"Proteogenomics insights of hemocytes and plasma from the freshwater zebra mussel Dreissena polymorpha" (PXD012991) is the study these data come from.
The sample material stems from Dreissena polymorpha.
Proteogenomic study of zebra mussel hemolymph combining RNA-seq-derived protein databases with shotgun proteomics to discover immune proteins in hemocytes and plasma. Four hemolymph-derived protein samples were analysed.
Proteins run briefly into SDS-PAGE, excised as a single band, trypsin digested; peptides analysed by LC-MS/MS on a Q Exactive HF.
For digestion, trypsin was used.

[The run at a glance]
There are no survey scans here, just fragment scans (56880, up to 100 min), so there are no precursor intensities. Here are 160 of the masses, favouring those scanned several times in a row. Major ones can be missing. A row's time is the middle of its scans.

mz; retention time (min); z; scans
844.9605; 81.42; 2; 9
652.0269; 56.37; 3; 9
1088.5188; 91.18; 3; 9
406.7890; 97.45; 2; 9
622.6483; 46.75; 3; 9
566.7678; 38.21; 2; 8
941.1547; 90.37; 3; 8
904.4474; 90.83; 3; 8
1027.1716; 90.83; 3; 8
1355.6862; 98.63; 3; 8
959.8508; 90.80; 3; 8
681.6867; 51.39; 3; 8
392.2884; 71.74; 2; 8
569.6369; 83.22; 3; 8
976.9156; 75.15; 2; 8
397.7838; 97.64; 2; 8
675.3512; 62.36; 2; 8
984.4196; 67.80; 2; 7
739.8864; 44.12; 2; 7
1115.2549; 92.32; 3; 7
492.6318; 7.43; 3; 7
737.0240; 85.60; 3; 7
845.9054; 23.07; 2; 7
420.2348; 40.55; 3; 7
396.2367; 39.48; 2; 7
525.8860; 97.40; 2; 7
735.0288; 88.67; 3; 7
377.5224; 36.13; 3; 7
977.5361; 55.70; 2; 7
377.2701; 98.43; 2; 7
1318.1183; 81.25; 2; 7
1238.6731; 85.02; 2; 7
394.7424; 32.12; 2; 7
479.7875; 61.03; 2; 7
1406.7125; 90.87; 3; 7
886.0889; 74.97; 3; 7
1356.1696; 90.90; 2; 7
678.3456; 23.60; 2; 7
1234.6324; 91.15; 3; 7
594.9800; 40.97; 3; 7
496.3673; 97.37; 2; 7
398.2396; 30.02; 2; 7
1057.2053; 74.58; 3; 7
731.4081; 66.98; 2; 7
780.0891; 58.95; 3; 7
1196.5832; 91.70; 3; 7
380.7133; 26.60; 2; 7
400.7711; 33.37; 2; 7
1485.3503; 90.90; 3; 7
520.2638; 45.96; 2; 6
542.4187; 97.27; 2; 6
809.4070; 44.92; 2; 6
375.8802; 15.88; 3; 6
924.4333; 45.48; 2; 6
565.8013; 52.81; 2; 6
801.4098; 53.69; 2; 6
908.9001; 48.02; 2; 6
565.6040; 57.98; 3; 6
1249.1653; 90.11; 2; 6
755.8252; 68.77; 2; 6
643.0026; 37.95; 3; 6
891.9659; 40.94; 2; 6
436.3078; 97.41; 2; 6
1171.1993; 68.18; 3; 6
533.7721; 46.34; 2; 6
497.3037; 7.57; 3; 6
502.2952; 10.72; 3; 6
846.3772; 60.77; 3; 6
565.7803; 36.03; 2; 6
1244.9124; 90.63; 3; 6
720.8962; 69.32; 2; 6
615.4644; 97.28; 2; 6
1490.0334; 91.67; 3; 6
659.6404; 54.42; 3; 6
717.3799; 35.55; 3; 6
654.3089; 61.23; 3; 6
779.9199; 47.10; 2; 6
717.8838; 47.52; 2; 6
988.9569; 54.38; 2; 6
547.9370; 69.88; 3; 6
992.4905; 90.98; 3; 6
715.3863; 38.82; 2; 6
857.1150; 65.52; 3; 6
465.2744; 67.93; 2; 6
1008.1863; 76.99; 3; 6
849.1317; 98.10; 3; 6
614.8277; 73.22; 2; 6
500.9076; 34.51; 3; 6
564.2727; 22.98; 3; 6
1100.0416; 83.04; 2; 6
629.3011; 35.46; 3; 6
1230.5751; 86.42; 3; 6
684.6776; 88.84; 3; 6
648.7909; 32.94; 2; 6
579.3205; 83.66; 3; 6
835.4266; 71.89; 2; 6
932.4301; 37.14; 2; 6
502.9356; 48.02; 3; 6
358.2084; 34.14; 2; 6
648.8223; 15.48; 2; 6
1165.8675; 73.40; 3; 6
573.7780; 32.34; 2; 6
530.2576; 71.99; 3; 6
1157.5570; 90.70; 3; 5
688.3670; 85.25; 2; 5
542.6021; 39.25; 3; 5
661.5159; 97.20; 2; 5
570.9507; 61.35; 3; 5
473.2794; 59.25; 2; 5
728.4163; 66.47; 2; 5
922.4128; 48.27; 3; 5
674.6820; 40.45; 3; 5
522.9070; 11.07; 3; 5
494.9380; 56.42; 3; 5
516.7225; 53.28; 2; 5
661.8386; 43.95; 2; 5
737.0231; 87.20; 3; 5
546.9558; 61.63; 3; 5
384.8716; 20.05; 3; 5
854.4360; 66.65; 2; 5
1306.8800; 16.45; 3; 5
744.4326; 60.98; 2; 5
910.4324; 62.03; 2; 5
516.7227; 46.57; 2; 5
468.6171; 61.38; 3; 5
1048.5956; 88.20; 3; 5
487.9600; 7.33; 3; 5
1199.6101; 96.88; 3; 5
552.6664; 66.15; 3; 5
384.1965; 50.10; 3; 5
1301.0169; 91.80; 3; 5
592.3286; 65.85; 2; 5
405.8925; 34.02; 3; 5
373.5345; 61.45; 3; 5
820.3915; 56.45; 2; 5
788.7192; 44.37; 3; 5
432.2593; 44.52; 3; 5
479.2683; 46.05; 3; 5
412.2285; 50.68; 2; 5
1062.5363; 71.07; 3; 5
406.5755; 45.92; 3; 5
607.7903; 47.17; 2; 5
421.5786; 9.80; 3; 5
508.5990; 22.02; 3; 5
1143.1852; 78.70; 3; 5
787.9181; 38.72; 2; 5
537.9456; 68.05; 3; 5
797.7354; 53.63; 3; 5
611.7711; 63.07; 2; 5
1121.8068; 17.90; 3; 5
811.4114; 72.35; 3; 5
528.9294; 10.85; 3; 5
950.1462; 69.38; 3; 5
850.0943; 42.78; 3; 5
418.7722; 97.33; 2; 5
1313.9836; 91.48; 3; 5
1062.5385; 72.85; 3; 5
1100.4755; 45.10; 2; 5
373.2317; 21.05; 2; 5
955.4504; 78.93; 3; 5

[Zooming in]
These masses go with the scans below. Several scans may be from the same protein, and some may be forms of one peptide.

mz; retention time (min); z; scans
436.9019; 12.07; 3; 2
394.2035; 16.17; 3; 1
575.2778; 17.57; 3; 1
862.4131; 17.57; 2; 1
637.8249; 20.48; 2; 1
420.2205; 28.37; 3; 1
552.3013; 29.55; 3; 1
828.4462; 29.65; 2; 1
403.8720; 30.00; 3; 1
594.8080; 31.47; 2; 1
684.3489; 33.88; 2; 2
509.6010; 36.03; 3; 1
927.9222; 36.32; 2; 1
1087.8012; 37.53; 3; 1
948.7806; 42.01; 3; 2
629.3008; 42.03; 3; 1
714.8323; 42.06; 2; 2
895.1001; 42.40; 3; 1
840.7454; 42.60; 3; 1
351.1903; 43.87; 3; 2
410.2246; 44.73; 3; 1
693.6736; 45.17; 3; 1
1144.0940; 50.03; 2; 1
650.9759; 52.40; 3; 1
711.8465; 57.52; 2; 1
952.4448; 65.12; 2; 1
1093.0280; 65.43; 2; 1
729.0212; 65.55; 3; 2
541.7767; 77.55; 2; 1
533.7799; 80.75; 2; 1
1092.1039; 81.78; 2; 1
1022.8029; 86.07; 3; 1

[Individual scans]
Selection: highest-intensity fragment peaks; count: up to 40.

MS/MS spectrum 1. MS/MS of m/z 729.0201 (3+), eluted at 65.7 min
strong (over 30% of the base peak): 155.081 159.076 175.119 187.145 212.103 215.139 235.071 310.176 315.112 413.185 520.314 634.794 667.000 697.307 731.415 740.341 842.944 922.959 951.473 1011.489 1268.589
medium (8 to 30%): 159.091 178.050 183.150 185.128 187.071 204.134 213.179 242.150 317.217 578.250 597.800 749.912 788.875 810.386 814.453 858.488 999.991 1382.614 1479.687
Candidate: DAPGC(cam)GEWTRPNIPNPLYK (confidence 90%)
Source protein: Calnexin (DPMN_073449, A0A9D4HD71)
Explained peaks: [(159.076, "a2"), (159.091, "imm. W"), (187.071, "b2"), (310.176, "y2"), (315.112, "int PGC(cam)"), (520.314, "y4"), (667.000, "y17+++"), (731.415, "y6"), (749.912, "y12++"), (842.944, "y14++"), (922.959, "y15++"), (951.473, "y16++"), (999.991, "y17++")]

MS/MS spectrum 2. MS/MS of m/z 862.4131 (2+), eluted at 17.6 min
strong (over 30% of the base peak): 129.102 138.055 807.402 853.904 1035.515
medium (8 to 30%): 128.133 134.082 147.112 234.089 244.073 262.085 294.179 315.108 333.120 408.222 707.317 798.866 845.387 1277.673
Candidate: C(cam)TANNKLDRNENFK (confidence 99%)
Source protein: Integrin alpha third immunoglobulin-like domain-containing protein (DPMN_191444, A0A9D3Y2B4)
Explained peaks: [(129.102, "y1-H2O"), (147.112, "y1"), (234.089, "a2"), (244.073, "b2-H2O"), (262.085, "b2"), (294.179, "y2"), (315.108, "b3-H2O"), (333.120, "b3"), (408.222, "y3"), (707.317, "b12-NH3++"), (807.402, "y6"), (853.904, "precursor-NH3++"), (1035.515, "y8"), (1277.673, "y10")]

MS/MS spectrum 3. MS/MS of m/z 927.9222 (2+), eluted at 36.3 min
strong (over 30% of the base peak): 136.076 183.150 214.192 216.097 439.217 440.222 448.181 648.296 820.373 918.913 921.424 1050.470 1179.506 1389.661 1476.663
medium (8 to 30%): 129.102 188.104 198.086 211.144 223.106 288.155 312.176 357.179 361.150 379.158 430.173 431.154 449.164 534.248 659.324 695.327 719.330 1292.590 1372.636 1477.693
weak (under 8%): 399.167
Candidate: QSYSPIEETTANNGSEK (confidence 99%)
Source protein: Integrin alpha third immunoglobulin-like domain-containing protein (DPMN_191444, A0A9D3Y2B4)
Explained peaks: [(129.102, "y1-H2O"), (136.076, "imm. Y"), (183.150, "int PI-CO"), (188.104, "a2"), (198.086, "b2-H2O"), (211.144, "int PI"), (216.097, "b2"), (361.150, "b3-H2O"), (379.158, "b3"), (448.181, "b4-H2O"), (449.164, "b4-NH3"), (534.248, "y5"), (648.296, "y6"), (695.327, "y13++"), (719.330, "y7"), (820.373, "y8"), (918.913, "precursor-H2O++"), (921.424, "y9"), (1050.470, "y10"), (1179.506, "y11"), (1292.590, "y12"), (1372.636, "y13-NH3"), (1389.661, "y13"), (1476.663, "y14")]

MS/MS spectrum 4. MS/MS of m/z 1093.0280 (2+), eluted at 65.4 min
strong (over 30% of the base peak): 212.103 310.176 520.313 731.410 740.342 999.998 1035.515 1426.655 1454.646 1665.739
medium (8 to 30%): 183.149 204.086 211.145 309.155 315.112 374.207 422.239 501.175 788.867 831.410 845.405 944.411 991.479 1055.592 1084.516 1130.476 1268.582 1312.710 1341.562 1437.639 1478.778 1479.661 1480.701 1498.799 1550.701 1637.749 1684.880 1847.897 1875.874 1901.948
Same neutral mass as scan 1, in a different charge state and at about the same time. The peaks in common include scan 1's y2, y4, y6 and y17++.
Candidate: DAPGC(cam)GEWTRPNIPNPLYK (confidence 99%)
Source protein: Calnexin (DPMN_073449, A0A9D4HD71)
Explained peaks: [(183.149, "int IP-CO"), (211.145, "int IP"), (212.103, "int PN"), (309.155, "int PNP"), (310.176, "y2"), (315.112, "int PGC(cam)"), (374.207, "int PLY"), (422.239, "int PNIP"), (501.175, "b5"), (520.313, "y4"), (731.410, "y6"), (991.479, "y17-NH3++"), (999.998, "y17++"), (1035.515, "y18++"), (1055.592, "y9"), (1084.516, "precursor-NH3++"), (1130.476, "b10"), (1341.562, "b12"), (1426.655, "a13"), (1437.639, "b13-NH3"), (1454.646, "b13"), (1498.799, "y12"), (1637.749, "a15"), (1665.739, "b15"), (1684.880, "y14"), (1847.897, "a17"), (1875.874, "b17"), (1901.948, "y16")]

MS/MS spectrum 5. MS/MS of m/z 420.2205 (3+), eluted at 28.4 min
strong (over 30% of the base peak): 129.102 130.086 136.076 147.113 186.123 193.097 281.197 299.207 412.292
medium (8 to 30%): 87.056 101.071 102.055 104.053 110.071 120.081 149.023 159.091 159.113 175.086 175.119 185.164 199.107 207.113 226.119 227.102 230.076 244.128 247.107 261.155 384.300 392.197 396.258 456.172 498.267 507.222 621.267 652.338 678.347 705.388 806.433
Candidate: GKLIPENDMNK (confidence 99%)
Source protein: Integrin alpha third immunoglobulin-like domain-containing protein (DPMN_191444, A0A9D3Y2B4)
Explained peaks: [(87.056, "imm. N"), (102.055, "imm. E"), (104.053, "imm. M"), (129.102, "y1-H2O"), (130.086, "y1-NH3"), (147.113, "y1"), (186.123, "b2"), (244.128, "y2-NH3"), (261.155, "y2"), (281.197, "b3-H2O"), (299.207, "b3"), (392.197, "y3"), (412.292, "b4"), (456.172, "int PEND"), (507.222, "y4"), (621.267, "y5")]

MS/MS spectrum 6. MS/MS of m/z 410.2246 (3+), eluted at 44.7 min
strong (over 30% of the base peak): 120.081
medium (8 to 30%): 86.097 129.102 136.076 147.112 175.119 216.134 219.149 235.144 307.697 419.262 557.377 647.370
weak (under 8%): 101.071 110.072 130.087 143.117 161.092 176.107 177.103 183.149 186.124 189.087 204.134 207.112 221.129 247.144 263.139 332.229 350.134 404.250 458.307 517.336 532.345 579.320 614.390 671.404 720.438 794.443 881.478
Candidate: VFTSFDISKGK (confidence 99%)
Source protein: Integrin alpha third immunoglobulin-like domain-containing protein (DPMN_191444, A0A9D3Y2B4)
Explained peaks: [(86.097, "imm. L/I"), (120.081, "imm. F"), (129.102, "y1-H2O"), (130.087, "y1-NH3"), (147.112, "y1"), (161.092, "int TS-CO"), (186.124, "y2-H2O"), (189.087, "int TS"), (204.134, "y2"), (216.134, "int SK"), (219.149, "a2"), (247.144, "b2"), (332.229, "y3"), (350.134, "int SFD"), (419.262, "y4"), (532.345, "y5"), (647.370, "y6"), (794.443, "y7"), (881.478, "y8")]
Likely interfering peptide: FGPLASVK [z=2] - y4 404.250, y5 517.336, y6 614.390, y7 671.404

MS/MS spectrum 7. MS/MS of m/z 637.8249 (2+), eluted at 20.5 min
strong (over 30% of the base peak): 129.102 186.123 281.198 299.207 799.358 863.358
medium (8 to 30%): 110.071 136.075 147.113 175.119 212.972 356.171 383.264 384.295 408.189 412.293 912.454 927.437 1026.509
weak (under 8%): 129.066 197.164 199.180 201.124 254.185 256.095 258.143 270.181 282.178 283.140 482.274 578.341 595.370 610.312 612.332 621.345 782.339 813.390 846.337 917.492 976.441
Against scan 5, the neutral mass is about 16.00 Da heavier. Recurring here: that scan's b2, b3, b4 and y1. Shifted by that mass: scan 5's y3 to 408.189.
Candidate: GKLIPENDM(ox)NK (confidence 99%)
Source protein: Integrin alpha third immunoglobulin-like domain-containing protein (DPMN_191444, A0A9D3Y2B4)
Explained peaks: [(129.102, "y1-H2O"), (147.113, "y1"), (186.123, "b2"), (281.198, "b3-H2O"), (282.178, "b3-NH3"), (299.207, "b3"), (384.295, "a4"), (408.189, "y3"), (412.293, "b4"), (799.358, "y7-CH4SO"), (846.337, "y7-NH3"), (863.358, "y7"), (976.441, "y8")]

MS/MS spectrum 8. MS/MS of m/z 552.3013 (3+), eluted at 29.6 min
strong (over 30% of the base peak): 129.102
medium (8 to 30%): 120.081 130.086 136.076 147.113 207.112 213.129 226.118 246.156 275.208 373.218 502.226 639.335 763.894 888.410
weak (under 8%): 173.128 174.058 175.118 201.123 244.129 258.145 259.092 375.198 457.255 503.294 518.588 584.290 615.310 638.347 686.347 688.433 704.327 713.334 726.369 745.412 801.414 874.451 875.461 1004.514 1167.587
Candidate: KPSANLDKYFTDKK (confidence 90%)
Source protein: Calnexin (DPMN_073449, A0A9D4HD71)
Explained peaks: [(120.081, "imm. F"), (129.102, "y1-H2O"), (130.086, "y1-NH3"), (136.076, "imm. Y"), (147.113, "y1"), (275.208, "y2"), (638.347, "y5"), (726.369, "b7"), (763.894, "y13++"), (801.414, "y6")]
Likely interfering peptide: ERDTLASDKYSLEK [z=3] - b4 502.226, b5 615.310, y5 639.335, b6 686.347, b8 888.410

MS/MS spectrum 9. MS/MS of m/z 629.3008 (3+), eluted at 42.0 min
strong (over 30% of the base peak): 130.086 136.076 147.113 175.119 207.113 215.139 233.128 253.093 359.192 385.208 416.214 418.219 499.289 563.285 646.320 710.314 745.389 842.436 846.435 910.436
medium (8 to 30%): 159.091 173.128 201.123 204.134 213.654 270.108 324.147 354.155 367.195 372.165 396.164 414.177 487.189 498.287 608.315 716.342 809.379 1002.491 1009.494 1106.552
Candidate: SFHDKTPYTVM(ox)FGPDK (confidence 99%)
Source protein: Calnexin (DPMN_073449, A0A9D4HD71)
Explained peaks: [(130.086, "y1-NH3"), (136.076, "imm. Y"), (147.113, "y1"), (173.128, "int TV-CO"), (201.123, "int TV"), (207.113, "a2"), (253.093, "int HD"), (270.108, "int GPD"), (354.155, "b3-H2O"), (359.192, "y3"), (372.165, "b3"), (416.214, "y4"), (487.189, "b4"), (563.285, "y5"), (646.320, "y6-CH4SO"), (710.314, "y6"), (716.342, "b6"), (745.389, "y7-CH4SO"), (809.379, "y7"), (846.435, "y8-CH4SO"), (910.436, "y8"), (1009.494, "y9-CH4SO"), (1106.552, "y10-CH4SO")]

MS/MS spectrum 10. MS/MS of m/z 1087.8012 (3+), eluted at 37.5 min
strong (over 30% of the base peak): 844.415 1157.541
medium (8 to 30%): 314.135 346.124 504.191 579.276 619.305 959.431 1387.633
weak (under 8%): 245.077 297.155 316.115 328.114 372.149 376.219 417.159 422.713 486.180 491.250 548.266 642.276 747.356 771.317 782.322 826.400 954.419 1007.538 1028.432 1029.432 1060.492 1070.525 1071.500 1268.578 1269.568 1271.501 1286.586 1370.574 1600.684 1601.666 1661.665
Candidate: TDEASPDDDAKEEQENVTEPTDPGAAGDATGK selected as M+1 (confidence 85%)
Source protein: Calnexin (DPMN_073449, A0A9D4HD71)
Explained peaks: [(245.077, "int DE"), (297.155, "int PGAA"), (314.135, "int PTD"), (316.115, "int DEA"), (328.114, "b3-H2O"), (346.124, "b3"), (372.149, "int QEN"), (376.219, "y4"), (417.159, "b4"), (422.713, "y10++"), (486.180, "b5-H2O"), (491.250, "y5"), (504.191, "b5"), (548.266, "y6"), (579.276, "y13++"), (619.305, "y7"), (642.276, "int PDDDAK"), (747.356, "y9"), (826.400, "y10-H2O"), (844.415, "y10"), (959.431, "y11"), (1060.492, "y12"), (1157.541, "y13"), (1268.578, "y14-H2O"), (1269.568, "y14-NH3"), (1286.586, "y14"), (1370.574, "y27-NH3++"), (1387.633, "y15")]

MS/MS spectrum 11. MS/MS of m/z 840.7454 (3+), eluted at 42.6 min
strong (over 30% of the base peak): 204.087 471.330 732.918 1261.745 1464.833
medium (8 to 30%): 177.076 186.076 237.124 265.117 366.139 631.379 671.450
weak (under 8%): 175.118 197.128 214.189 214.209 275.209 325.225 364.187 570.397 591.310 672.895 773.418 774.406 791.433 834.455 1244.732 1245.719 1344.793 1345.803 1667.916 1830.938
Candidate: TYVN(HexNAc3Hex4)ITVPVKK selected as M+1 (confidence 90%)
Source protein: Integrin alpha third immunoglobulin-like domain-containing protein (DPMN_191444, A0A9D3Y2B4)
Explained peaks: [(186.076, "ox HexNAc-H2O"), (197.128, "int VP"), (204.087, "ox HexNAc"), (237.124, "a2"), (265.117, "b2"), (275.209, "y2"), (325.225, "int PVK"), (364.187, "b3"), (366.139, "ox HexHexNAc"), (471.330, "y4"), (570.397, "y5"), (591.310, "b5"), (631.379, "Y0++"), (671.450, "y6"), (732.918, "Y1++"), (773.418, "b7-H2O"), (774.406, "b7-NH3"), (791.433, "b7"), (834.455, "Y2++"), (1261.745, "Y0"), (1464.833, "Y1"), (1667.916, "Y2")]

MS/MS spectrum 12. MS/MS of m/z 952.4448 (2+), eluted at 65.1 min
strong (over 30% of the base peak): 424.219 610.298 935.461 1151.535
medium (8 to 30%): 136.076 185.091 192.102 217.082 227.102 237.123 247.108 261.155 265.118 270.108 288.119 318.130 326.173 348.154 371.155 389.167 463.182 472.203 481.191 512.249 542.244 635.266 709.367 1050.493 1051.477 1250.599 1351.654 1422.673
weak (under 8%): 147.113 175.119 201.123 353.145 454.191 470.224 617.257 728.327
Candidate: YTTN(deam)ATVTDPEVWYGGK selected as M+1 (confidence 90%)
Source protein: Integrin alpha third immunoglobulin-like domain-containing protein (DPMN_191444, A0A9D3Y2B4)
Explained peaks: [(136.076, "imm. Y"), (147.113, "y1"), (201.123, "int TV"), (217.082, "int TN(deam)"), (227.102, "int PE"), (237.123, "a2"), (247.108, "b2-H2O"), (261.155, "y3"), (265.118, "b2"), (270.108, "int TN(deam)A-H2O"), (288.119, "int TN(deam)A"), (318.130, "int TTN(deam)"), (326.173, "int PEV"), (348.154, "b3-H2O"), (389.167, "int TTN(deam)A"), (424.219, "y4"), (463.182, "b4-H2O"), (481.191, "b4"), (512.249, "int PEVW"), (610.298, "y5"), (635.266, "b6-H2O"), (709.367, "y6"), (935.461, "y8"), (1050.493, "y9"), (1151.535, "y10"), (1250.599, "y11"), (1351.654, "y12")]

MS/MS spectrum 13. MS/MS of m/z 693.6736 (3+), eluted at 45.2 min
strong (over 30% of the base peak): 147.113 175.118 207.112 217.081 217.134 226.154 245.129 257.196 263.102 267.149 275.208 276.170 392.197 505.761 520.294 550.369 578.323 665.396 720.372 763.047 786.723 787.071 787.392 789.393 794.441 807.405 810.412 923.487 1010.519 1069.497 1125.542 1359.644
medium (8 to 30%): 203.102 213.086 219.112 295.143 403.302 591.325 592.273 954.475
Candidate: KPFFAESFDSEEDFKKK (confidence 99%)
Source protein: Calnexin (DPMN_073449, A0A9D4HD71)
Explained peaks: [(147.113, "y1"), (217.081, "int ES"), (217.134, "int PF-CO"), (219.112, "int FA"), (226.154, "b2"), (245.129, "int PF"), (257.196, "y2-H2O"), (263.102, "int FD"), (267.149, "int FF-CO"), (275.208, "y2"), (276.170, "int FK"), (295.143, "int FF"), (392.197, "int PFF"), (403.302, "y3"), (505.761, "y8++"), (520.294, "b4"), (550.369, "y4"), (591.325, "b5"), (592.273, "int PFFAE"), (665.396, "y5"), (720.372, "b6"), (789.393, "b7-H2O"), (794.441, "y6"), (807.405, "b7"), (923.487, "y7"), (954.475, "b8"), (1010.519, "y8"), (1069.497, "b9"), (1125.542, "y9"), (1359.644, "y11")]

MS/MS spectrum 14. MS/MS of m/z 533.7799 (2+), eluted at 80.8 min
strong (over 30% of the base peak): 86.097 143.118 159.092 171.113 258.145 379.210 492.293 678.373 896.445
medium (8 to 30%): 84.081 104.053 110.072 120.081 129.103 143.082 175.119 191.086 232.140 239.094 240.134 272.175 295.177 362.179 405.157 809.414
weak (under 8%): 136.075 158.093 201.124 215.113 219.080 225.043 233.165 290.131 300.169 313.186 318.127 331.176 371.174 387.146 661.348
Candidate: GLSMWLFGR (confidence 99%)
Source protein: Innexin (inx, A0A9D4KCZ9)
Explained peaks: [(86.097, "imm. L/I"), (104.053, "imm. M"), (120.081, "imm. F"), (143.118, "a2"), (158.093, "y1-NH3"), (159.092, "imm. W"), (171.113, "b2"), (175.119, "y1"), (191.086, "int SM-CO"), (201.124, "int LS"), (215.113, "y2-NH3"), (219.080, "int SM"), (232.140, "y2"), (240.134, "b3-H2O"), (258.145, "b3"), (272.175, "int WL-CO"), (290.131, "int MW-CO"), (300.169, "int WL"), (318.127, "int MW"), (331.176, "y5-NH3++"), (362.179, "y3-NH3"), (371.174, "b4-H2O"), (379.210, "y3"), (387.146, "int SMW-H2O"), (405.157, "int SMW"), (492.293, "y4"), (661.348, "y5-NH3"), (678.373, "y5"), (809.414, "y6"), (896.445, "y7")]

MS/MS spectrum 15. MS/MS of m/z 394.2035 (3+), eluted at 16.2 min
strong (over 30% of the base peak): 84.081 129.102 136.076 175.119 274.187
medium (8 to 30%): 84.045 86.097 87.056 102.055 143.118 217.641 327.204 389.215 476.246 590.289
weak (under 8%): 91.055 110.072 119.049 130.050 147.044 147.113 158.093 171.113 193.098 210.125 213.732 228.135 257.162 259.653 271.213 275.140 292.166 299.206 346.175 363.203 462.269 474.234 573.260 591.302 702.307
Candidate: YKAVENSDVR (confidence 98%)
Source protein: Integrin alpha third immunoglobulin-like domain-containing protein (DPMN_191444, A0A9D3Y2B4)
Explained peaks: [(84.045, "imm. E-H2O"), (84.081, "imm. K-NH3"), (87.056, "imm. N"), (102.055, "imm. E"), (136.076, "imm. Y"), (143.118, "int AV-CO"), (158.093, "y1-NH3"), (171.113, "int AV"), (175.119, "y1"), (257.162, "y2-NH3"), (274.187, "y2"), (275.140, "b2-NH3"), (292.166, "b2"), (299.206, "int KAV"), (346.175, "b3-NH3"), (363.203, "b3"), (389.215, "y3"), (462.269, "b4"), (476.246, "y4"), (573.260, "y5-NH3"), (590.289, "y5"), (702.307, "y6-NH3")]

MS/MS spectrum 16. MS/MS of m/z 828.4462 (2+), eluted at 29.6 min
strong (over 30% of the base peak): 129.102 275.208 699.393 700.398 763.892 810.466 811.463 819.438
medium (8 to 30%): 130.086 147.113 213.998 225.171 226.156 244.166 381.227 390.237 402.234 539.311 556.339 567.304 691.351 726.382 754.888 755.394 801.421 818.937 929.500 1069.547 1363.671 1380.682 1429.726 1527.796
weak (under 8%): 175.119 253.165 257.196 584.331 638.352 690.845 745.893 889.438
Candidate: KPSANLDKYFTDKK selected as M+1 (confidence 99%)
Source protein: Calnexin (DPMN_073449, A0A9D4HD71)
Explained peaks: [(129.102, "y1-H2O"), (130.086, "y1-NH3"), (147.113, "y1"), (226.156, "b2"), (257.196, "y2-H2O"), (275.208, "y2"), (390.237, "y3"), (638.352, "y5"), (690.845, "b12++"), (691.351, "b12++ isotope"), (726.382, "b7"), (745.893, "b13-H2O++"), (754.888, "b13++"), (755.394, "y13-NH3++"), (763.892, "y13++"), (801.421, "y6"), (818.937, "precursor-H2O++"), (819.438, "precursor-NH3++"), (929.500, "y7"), (1363.671, "b12-NH3"), (1380.682, "b12"), (1429.726, "y12")]

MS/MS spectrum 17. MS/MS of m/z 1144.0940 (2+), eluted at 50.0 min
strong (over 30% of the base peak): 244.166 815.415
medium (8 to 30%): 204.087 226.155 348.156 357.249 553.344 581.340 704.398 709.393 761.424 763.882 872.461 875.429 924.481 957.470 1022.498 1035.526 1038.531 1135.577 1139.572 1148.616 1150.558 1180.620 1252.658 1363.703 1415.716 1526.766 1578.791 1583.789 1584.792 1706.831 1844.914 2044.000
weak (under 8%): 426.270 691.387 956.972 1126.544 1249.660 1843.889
Candidate: KTITHQYYITNYGPSYLPK (confidence 99%)
Source protein: Integrin alpha third immunoglobulin-like domain-containing protein (DPMN_191444, A0A9D3Y2B4)
Explained peaks: [(226.155, "y2-H2O"), (244.166, "y2"), (348.156, "int PSY"), (357.249, "y3"), (426.270, "b4-H2O"), (553.344, "a5"), (581.340, "b5"), (691.387, "b6-H2O"), (704.398, "y6"), (709.393, "b6"), (761.424, "y7"), (763.882, "b12++"), (872.461, "b7"), (875.429, "b15-H2O++"), (924.481, "y8"), (956.972, "b16-H2O++"), (957.470, "b16-NH3++"), (1022.498, "b17++"), (1035.526, "b8"), (1038.531, "y9"), (1135.577, "precursor-NH3++"), (1139.572, "y10"), (1148.616, "b9"), (1249.660, "b10"), (1252.658, "y11"), (1363.703, "b11"), (1415.716, "y12"), (1526.766, "b12"), (1578.791, "y13"), (1583.789, "b13"), (1584.792, "b13 isotope"), (1706.831, "y14"), (1843.889, "y15"), (2044.000, "b17")]

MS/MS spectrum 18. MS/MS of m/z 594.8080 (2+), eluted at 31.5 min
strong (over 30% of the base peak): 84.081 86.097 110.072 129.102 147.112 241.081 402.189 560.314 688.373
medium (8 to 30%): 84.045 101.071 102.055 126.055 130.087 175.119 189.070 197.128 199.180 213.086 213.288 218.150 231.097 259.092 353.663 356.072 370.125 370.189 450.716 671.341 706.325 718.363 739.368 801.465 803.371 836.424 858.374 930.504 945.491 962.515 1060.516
Candidate: KDNIEEELAK (confidence 99%)
Source protein: Calnexin (DPMN_073449, A0A9D4HD71)
Explained peaks: [(84.045, "imm. E-H2O"), (84.081, "imm. K-NH3"), (86.097, "imm. L/I"), (102.055, "imm. E"), (129.102, "y1-H2O"), (130.087, "y1-NH3"), (147.112, "y1"), (218.150, "y2"), (718.363, "y6"), (858.374, "b7"), (945.491, "y8"), (1060.516, "y9")]

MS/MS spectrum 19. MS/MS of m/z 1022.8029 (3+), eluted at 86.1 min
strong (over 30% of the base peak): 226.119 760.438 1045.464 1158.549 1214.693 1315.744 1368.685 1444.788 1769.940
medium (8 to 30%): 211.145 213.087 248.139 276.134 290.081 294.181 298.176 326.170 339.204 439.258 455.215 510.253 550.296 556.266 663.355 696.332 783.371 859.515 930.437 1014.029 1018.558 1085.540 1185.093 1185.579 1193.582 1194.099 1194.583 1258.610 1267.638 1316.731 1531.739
Candidate: GVTNTNQGSVSAEC(cam)EYPLLDFSWTDFK selected as M+1 (confidence 85%)
Source protein: Integrin alpha third immunoglobulin-like domain-containing protein (DPMN_191444, A0A9D3Y2B4)
Explained peaks: [(294.181, "y2"), (439.258, "int PLLD"), (510.253, "y4"), (696.332, "y5"), (783.371, "y6"), (930.437, "y7"), (1045.464, "y8"), (1158.549, "y9"), (1368.685, "y11"), (1531.739, "y12")]

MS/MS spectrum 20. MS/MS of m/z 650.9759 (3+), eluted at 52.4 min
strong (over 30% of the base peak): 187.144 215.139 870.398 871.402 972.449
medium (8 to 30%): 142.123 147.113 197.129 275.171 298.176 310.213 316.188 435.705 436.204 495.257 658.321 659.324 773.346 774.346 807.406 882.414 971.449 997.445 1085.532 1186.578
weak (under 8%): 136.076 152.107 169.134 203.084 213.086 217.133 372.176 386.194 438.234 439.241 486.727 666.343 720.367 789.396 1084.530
Compared with scan 13, this peptide measures about 128.09 Da lighter. The peaks in common include that scan's b6, b7 and y1. Moved by the same mass: scan 13's y6 to 666.343 (y5 here), y8 to 882.414 (y7 here), y9 to 997.445 (y8 here).
Candidate: KPFFAESFDSEEDFKK (confidence 90%)
Source protein: Calnexin (DPMN_073449, A0A9D4HD71)
Explained peaks: [(147.113, "y1"), (666.343, "y5"), (720.367, "b6"), (789.396, "b7-H2O"), (807.406, "b7"), (882.414, "y7"), (997.445, "y8")]
Likely interfering peptide: LTITPDYGYGAK [z=2] - b2 215.139, y3 275.171, y4 438.234, y5 495.257, y6 658.321, y7 773.346, y8 870.398, y9 971.449, y10 1084.530

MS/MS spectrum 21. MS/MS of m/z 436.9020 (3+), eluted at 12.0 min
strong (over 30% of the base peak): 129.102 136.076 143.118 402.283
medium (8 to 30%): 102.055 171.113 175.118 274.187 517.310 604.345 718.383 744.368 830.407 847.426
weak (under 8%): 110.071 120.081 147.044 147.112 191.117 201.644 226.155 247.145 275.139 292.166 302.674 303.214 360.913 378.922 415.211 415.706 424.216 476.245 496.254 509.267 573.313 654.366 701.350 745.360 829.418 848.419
Against scan 15, this peptide measures about 128.10 Da heavier. Shared peaks include scan 15's b2. Moved by the same mass: scan 15's y1 to 303.214 (y2 here), y2 to 402.283 (y3 here), y3 to 517.310 (y4 here), y4 to 604.345 (y5 here), y5 to 718.383 (y6 here).
Candidate: YKAVENSDVRK (confidence 99%)
Source protein: Integrin alpha third immunoglobulin-like domain-containing protein (DPMN_191444, A0A9D3Y2B4)
Explained peaks: [(102.055, "imm. E"), (129.102, "y1-H2O"), (136.076, "imm. Y"), (143.118, "int AV-CO"), (147.112, "y1"), (171.113, "int AV"), (201.644, "y3++"), (275.139, "b2-NH3"), (292.166, "b2"), (302.674, "y5++"), (303.214, "y2"), (402.283, "y3"), (415.211, "y7-H2O++"), (415.706, "y7-NH3++"), (424.216, "y7++"), (509.267, "y9++"), (517.310, "y4"), (573.313, "y10++"), (604.345, "y5"), (701.350, "y6-NH3"), (718.383, "y6"), (829.418, "y7-H2O"), (830.407, "y7-NH3"), (847.426, "y7")]

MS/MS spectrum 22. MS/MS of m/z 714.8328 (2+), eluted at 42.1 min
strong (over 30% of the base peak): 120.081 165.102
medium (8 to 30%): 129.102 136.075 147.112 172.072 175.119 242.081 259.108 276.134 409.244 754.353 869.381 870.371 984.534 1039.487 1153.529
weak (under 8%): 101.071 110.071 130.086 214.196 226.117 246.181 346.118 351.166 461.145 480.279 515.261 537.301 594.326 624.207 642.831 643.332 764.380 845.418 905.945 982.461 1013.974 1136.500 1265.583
Candidate: FQNGIDC(cam)GGAYVK (confidence 99%)
Source protein: Calnexin (DPMN_073449, A0A9D4HD71)
Explained peaks: [(101.071, "imm. Q"), (120.081, "imm. F"), (129.102, "y1-H2O"), (130.086, "y1-NH3"), (136.075, "imm. Y"), (147.112, "y1"), (172.072, "int NG"), (246.181, "y2"), (259.108, "b2-NH3"), (276.134, "b2"), (346.118, "int C(cam)GGA"), (409.244, "y3"), (480.279, "y4"), (537.301, "y5"), (594.326, "y6"), (754.353, "y7"), (869.381, "y8"), (982.461, "y9"), (1039.487, "y10"), (1136.500, "y11-NH3"), (1153.529, "y11")]

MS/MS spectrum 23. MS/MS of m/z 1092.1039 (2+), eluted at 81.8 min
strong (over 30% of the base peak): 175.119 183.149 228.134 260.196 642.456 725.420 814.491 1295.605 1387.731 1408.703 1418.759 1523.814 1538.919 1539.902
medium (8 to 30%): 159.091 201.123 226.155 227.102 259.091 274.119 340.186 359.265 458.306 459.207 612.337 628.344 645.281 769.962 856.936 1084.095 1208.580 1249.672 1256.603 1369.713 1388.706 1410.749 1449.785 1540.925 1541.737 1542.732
Candidate: WSLEEPKDSALIGDLGLVLK (confidence 90%)
Source protein: Calnexin (DPMN_073449, A0A9D4HD71)
Explained peaks: [(159.091, "imm. W"), (260.196, "y2"), (274.119, "b2"), (359.265, "y3"), (459.207, "int SLEE"), (612.337, "int PKDSAL"), (642.456, "y6"), (645.281, "b5"), (769.962, "y15++"), (814.491, "y8"), (1256.603, "b11"), (1369.713, "b12"), (1408.703, "b13-H2O"), (1538.919, "y15"), (1541.737, "b14"), (1542.732, "b14 isotope")]

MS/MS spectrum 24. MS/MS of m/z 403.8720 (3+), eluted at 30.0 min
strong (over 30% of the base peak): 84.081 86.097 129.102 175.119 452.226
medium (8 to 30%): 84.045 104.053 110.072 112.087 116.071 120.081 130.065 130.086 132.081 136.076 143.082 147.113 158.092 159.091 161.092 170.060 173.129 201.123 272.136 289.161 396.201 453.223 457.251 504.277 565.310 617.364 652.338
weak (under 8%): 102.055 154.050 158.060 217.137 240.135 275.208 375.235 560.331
Candidate: WKQDSLYNR (confidence 99%)
Source protein: Integrin alpha third immunoglobulin-like domain-containing protein (DPMN_191444, A0A9D3Y2B4)
Explained peaks: [(84.045, "imm. Q-NH3"), (84.081, "imm. K-NH3"), (86.097, "imm. L/I"), (112.087, "imm. R-NH3"), (136.076, "imm. Y"), (158.092, "b2++"), (159.091, "imm. W"), (173.129, "int SL-CO"), (175.119, "y1"), (201.123, "int SL"), (272.136, "y2-NH3"), (289.161, "y2"), (452.226, "y3"), (565.310, "y4"), (652.338, "y5")]

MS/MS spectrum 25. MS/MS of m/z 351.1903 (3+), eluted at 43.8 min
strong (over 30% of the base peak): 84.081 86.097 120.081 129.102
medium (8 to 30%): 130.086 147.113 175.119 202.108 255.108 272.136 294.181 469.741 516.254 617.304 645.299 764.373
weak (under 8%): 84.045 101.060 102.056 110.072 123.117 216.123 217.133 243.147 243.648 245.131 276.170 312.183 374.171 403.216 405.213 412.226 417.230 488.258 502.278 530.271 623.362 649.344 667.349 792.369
Candidate: LDRPFEFK (confidence 99%)
Source protein: Calnexin (DPMN_073449, A0A9D4HD71)
Explained peaks: [(84.045, "imm. E-H2O"), (84.081, "imm. K-NH3"), (86.097, "imm. L/I"), (102.056, "imm. E"), (120.081, "imm. F"), (129.102, "y1-H2O"), (130.086, "y1-NH3"), (147.113, "y1"), (217.133, "int PF-CO"), (245.131, "int PF"), (272.136, "int DR"), (276.170, "y2-H2O"), (294.181, "y2"), (374.171, "int PFE"), (405.213, "y3-H2O"), (412.226, "y6++"), (469.741, "y7++"), (516.254, "int DRPF"), (530.271, "int RPFE"), (667.349, "y5")]

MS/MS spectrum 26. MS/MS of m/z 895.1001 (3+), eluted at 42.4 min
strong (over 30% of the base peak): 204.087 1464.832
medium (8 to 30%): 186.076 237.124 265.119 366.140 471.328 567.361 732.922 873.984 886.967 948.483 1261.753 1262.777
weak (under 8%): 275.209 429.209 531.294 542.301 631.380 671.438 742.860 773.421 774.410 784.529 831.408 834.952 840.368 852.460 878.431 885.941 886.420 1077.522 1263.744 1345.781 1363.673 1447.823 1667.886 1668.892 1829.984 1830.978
Candidate: TYVNITVPVKK plus an N-glycan near 1420 Da; its composition is open, taking the precursor as the M+2 isotope peak (confidence 90%)
Source protein: Integrin alpha third immunoglobulin-like domain-containing protein (DPMN_191444, A0A9D3Y2B4)
Explained peaks: [(186.076, "ox HexNAc-H2O"), (204.087, "ox HexNAc"), (237.124, "a2"), (265.119, "b2"), (275.209, "y2"), (366.140, "ox HexHexNAc"), (471.328, "y4"), (631.380, "Y0++"), (671.438, "y6"), (732.922, "Y1++"), (773.421, "b7-H2O"), (774.410, "b7-NH3"), (784.529, "y7"), (1077.522, "Y5++"), (1261.753, "Y0"), (1464.832, "Y1"), (1667.886, "Y2"), (1668.892, "Y2 isotope"), (1829.984, "Y3")]

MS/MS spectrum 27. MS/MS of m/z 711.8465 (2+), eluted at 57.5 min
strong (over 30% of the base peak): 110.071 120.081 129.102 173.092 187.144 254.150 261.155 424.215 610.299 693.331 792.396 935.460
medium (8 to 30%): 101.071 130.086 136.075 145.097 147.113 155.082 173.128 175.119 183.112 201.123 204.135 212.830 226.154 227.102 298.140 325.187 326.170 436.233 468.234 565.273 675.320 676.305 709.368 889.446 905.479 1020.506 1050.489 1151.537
Candidate: ATVTDPEVWYGGK (confidence 99%)
Source protein: Integrin alpha third immunoglobulin-like domain-containing protein (DPMN_191444, A0A9D3Y2B4)
Explained peaks: [(129.102, "y1-H2O"), (130.086, "y1-NH3"), (136.075, "imm. Y"), (145.097, "a2"), (147.113, "y1"), (155.082, "b2-H2O"), (173.092, "b2"), (173.128, "int TV-CO"), (183.112, "int TV-H2O"), (201.123, "int TV"), (204.135, "y2"), (227.102, "int PE"), (254.150, "b3-H2O"), (261.155, "y3"), (326.170, "int PEV"), (424.215, "y4"), (468.234, "y8++"), (610.299, "y5"), (709.368, "y6"), (935.460, "y8"), (1050.489, "y9"), (1151.537, "y10")]

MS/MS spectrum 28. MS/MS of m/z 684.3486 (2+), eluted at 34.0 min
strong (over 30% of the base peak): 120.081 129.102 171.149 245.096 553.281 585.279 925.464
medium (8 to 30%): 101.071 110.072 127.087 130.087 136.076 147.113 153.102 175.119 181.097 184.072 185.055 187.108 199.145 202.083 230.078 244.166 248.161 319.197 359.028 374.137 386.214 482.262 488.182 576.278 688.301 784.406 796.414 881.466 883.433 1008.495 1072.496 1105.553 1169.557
Candidate: VVPM(ox)ENTVYATK (confidence 99%)
Source protein: Integrin alpha third immunoglobulin-like domain-containing protein (DPMN_191444, A0A9D3Y2B4)
Explained peaks: [(129.102, "y1-H2O"), (130.087, "y1-NH3"), (136.076, "imm. Y"), (147.113, "y1"), (171.149, "a2"), (199.145, "b2"), (245.096, "int PM(ox)"), (248.161, "y2"), (319.197, "y3"), (374.137, "int PM(ox)E"), (482.262, "y4"), (488.182, "int PM(ox)EN"), (553.281, "y10-CH4SO++"), (576.278, "y10-H2O++"), (585.279, "y10++"), (688.301, "int PM(ox)ENTV"), (796.414, "y7"), (925.464, "y8"), (1008.495, "y9-CH4SO"), (1072.496, "y9"), (1105.553, "y10-CH4SO"), (1169.557, "y10")]

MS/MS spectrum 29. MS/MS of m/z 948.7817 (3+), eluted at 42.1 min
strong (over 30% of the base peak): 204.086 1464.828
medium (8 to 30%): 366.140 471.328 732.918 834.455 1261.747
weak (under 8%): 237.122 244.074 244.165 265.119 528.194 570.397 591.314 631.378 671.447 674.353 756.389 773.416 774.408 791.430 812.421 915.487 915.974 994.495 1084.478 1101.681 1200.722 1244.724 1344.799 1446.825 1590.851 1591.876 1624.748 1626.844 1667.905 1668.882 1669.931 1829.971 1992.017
Candidate: TYVNITVPVKK with an N-glycan of about 1582 Da, composition not settled, taking the precursor as the M+1 isotope peak (confidence 90%)
Source protein: Integrin alpha third immunoglobulin-like domain-containing protein (DPMN_191444, A0A9D3Y2B4)
Explained peaks: [(204.086, "ox HexNAc"), (237.122, "a2"), (265.119, "b2"), (366.140, "ox HexHexNAc"), (471.328, "y4"), (528.194, "ox Hex2HexNAc"), (570.397, "y5"), (591.314, "b5"), (631.378, "Y0++"), (671.447, "y6"), (674.353, "b6-H2O"), (732.918, "Y1++"), (773.416, "b7-H2O"), (774.408, "b7-NH3"), (791.430, "b7"), (834.455, "Y2++"), (915.487, "Y3++"), (1261.747, "Y0"), (1464.828, "Y1"), (1667.905, "Y2"), (1829.971, "Y3"), (1992.017, "Y4")]

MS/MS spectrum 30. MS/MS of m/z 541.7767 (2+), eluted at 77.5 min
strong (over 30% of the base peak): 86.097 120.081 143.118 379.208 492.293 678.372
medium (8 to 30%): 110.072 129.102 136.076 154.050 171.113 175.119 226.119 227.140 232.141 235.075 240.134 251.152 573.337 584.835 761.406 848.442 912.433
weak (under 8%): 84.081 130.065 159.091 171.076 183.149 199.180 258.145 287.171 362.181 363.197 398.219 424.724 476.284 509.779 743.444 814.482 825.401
Relative to scan 14, this peptide measures about 15.99 Da heavier. Recurring here: scan 14's b2, b3, y1, y2, y3, y4 and y5. Moved by the same mass: scan 14's y6 to 825.401, y7 to 912.433.
Candidate: GLSM(ox)WLFGR (confidence 99%)
Source protein: Innexin (inx, A0A9D4KCZ9)
Explained peaks: [(86.097, "imm. L/I"), (120.081, "imm. F"), (143.118, "a2"), (159.091, "imm. W"), (171.113, "b2"), (175.119, "y1"), (232.141, "y2"), (235.075, "int SM(ox)"), (240.134, "b3-H2O"), (258.145, "b3"), (362.181, "y3-NH3"), (379.208, "y3"), (492.293, "y4"), (509.779, "precursor-CH4SO++"), (678.372, "y5"), (761.406, "y6-CH4SO"), (825.401, "y6"), (848.442, "y7-CH4SO"), (912.433, "y7")]

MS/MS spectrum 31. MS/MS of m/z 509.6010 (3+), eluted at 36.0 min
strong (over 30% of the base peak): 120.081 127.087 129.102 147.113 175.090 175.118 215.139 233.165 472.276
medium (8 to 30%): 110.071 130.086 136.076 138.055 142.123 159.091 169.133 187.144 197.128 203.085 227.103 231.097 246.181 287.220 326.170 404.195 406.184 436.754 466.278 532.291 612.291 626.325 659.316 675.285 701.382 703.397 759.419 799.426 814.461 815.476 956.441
Candidate: LTEIINTDHENVK selected as M+1 (confidence 90%)
Source protein: Glycerol-3-phosphate dehydrogenase [NAD(+)] (DPMN_078479, A0A9D4BQ97)
Explained peaks: [(110.071, "imm. H"), (129.102, "y1-H2O"), (130.086, "y1-NH3"), (147.113, "y1"), (187.144, "a2"), (197.128, "b2-H2O"), (215.139, "b2"), (246.181, "y2"), (326.170, "b3-H2O"), (626.325, "y5"), (956.441, "y8")]

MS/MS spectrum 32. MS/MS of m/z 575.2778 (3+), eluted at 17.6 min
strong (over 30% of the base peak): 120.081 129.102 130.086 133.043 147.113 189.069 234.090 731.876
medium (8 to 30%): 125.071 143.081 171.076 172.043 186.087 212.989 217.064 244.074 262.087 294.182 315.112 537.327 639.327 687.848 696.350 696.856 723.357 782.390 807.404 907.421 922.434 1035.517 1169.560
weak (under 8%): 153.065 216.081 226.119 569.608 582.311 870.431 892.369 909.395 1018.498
The same neutral mass as scan 2, at another charge and at about the same time. Shared peaks include scan 2's b2, y1, y2, y6 and y8.
Candidate: C(cam)TANNKLDRNENFK (confidence 99%)
Source protein: Integrin alpha third immunoglobulin-like domain-containing protein (DPMN_191444, A0A9D3Y2B4)
Explained peaks: [(120.081, "imm. F"), (129.102, "y1-H2O"), (130.086, "y1-NH3"), (133.043, "a1"), (147.113, "y1"), (186.087, "int AN"), (234.090, "a2"), (244.074, "b2-H2O"), (262.087, "b2"), (294.182, "y2"), (315.112, "b3-H2O"), (569.608, "precursor-NH3+++"), (582.311, "y9++"), (639.327, "y10++"), (687.848, "y11-NH3++"), (696.350, "y11++"), (696.856, "y11++ isotope"), (723.357, "y12-NH3++"), (731.876, "y12++"), (782.390, "y13++"), (807.404, "y6"), (922.434, "y7"), (1018.498, "y8-NH3"), (1035.517, "y8"), (1169.560, "b10-H2O")]

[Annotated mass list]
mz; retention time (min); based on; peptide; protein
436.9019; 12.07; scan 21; YKAVENSDVRK; Integrin alpha third immunoglobulin-like domain-containing protein (A0A9D3Y2B4)
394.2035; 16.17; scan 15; YKAVENSDVR; Integrin alpha third immunoglobulin-like domain-containing protein (A0A9D3Y2B4)
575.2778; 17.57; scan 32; C(cam)TANNKLDRNENFK; Integrin alpha third immunoglobulin-like domain-containing protein (A0A9D3Y2B4)
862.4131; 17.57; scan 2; C(cam)TANNKLDRNENFK; Integrin alpha third immunoglobulin-like domain-containing protein (A0A9D3Y2B4)
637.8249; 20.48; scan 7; GKLIPENDM(ox)NK; Integrin alpha third immunoglobulin-like domain-containing protein (A0A9D3Y2B4)
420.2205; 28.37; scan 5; GKLIPENDMNK; Integrin alpha third immunoglobulin-like domain-containing protein (A0A9D3Y2B4)
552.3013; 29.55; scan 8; KPSANLDKYFTDKK; Calnexin (A0A9D4HD71)
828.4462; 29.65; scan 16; KPSANLDKYFTDKK selected as M+1; Calnexin (A0A9D4HD71)
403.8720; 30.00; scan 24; WKQDSLYNR; Integrin alpha third immunoglobulin-like domain-containing protein (A0A9D3Y2B4)
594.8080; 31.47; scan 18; KDNIEEELAK; Calnexin (A0A9D4HD71)
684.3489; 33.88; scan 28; VVPM(ox)ENTVYATK; Integrin alpha third immunoglobulin-like domain-containing protein (A0A9D3Y2B4)
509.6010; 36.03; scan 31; LTEIINTDHENVK selected as M+1; Glycerol-3-phosphate dehydrogenase [NAD(+)] (A0A9D4BQ97)
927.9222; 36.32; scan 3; QSYSPIEETTANNGSEK; Integrin alpha third immunoglobulin-like domain-containing protein (A0A9D3Y2B4)
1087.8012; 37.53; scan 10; TDEASPDDDAKEEQENVTEPTDPGAAGDATGK selected as M+1; Calnexin (A0A9D4HD71)
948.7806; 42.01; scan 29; TYVNITVPVKK plus an N-glycan near 1582 Da; its composition is open, taking the precursor as the M+1 isotope peak; Integrin alpha third immunoglobulin-like domain-containing protein (A0A9D3Y2B4)
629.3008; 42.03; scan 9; SFHDKTPYTVM(ox)FGPDK; Calnexin (A0A9D4HD71)
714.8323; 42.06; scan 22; FQNGIDC(cam)GGAYVK; Calnexin (A0A9D4HD71)
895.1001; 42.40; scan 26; TYVNITVPVKK with an N-glycan of about 1420 Da, composition not settled, taking the precursor as the M+2 isotope peak; Integrin alpha third immunoglobulin-like domain-containing protein (A0A9D3Y2B4)
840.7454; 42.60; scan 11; TYVN(HexNAc3Hex4)ITVPVKK selected as M+1; Integrin alpha third immunoglobulin-like domain-containing protein (A0A9D3Y2B4)
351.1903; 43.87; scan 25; LDRPFEFK; Calnexin (A0A9D4HD71)
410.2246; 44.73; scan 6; VFTSFDISKGK; Integrin alpha third immunoglobulin-like domain-containing protein (A0A9D3Y2B4)
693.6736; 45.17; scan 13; KPFFAESFDSEEDFKKK; Calnexin (A0A9D4HD71)
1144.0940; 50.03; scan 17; KTITHQYYITNYGPSYLPK; Integrin alpha third immunoglobulin-like domain-containing protein (A0A9D3Y2B4)
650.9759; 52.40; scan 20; KPFFAESFDSEEDFKK; Calnexin (A0A9D4HD71)
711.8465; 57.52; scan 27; ATVTDPEVWYGGK; Integrin alpha third immunoglobulin-like domain-containing protein (A0A9D3Y2B4)
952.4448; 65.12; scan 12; YTTN(deam)ATVTDPEVWYGGK selected as M+1; Integrin alpha third immunoglobulin-like domain-containing protein (A0A9D3Y2B4)
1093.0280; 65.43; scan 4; DAPGC(cam)GEWTRPNIPNPLYK; Calnexin (A0A9D4HD71)
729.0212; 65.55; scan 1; DAPGC(cam)GEWTRPNIPNPLYK; Calnexin (A0A9D4HD71)
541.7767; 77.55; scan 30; GLSM(ox)WLFGR; inx
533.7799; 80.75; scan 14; GLSMWLFGR; inx
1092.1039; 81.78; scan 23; WSLEEPKDSALIGDLGLVLK; Calnexin (A0A9D4HD71)
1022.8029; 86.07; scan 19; GVTNTNQGSVSAEC(cam)EYPLLDFSWTDFK selected as M+1; Integrin alpha third immunoglobulin-like domain-containing protein (A0A9D3Y2B4)

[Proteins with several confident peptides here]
- Scans 1, 4, 8, 9, 10, 13, 16, 18, 20, 22, 23 and 25: 10 peptides of Calnexin (DPMN_073449, A0A9D4HD71). These scans cover residues 60-76, 84-93, 98-117, 129-136, 148-160, 172-187, 215-228, 356-374 and 516-547 of its 604 residues.
- Scans 2, 3, 5, 6, 7, 11, 12, 15, 17, 19, 21, 24, 26, 27, 28, 29 and 32: 13 peptides of Integrin alpha third immunoglobulin-like domain-containing protein (DPMN_191444, A0A9D3Y2B4). These scans cover residues 54-114, 165-204, 323-351, 407-415 and 426-442 of its 445 residues.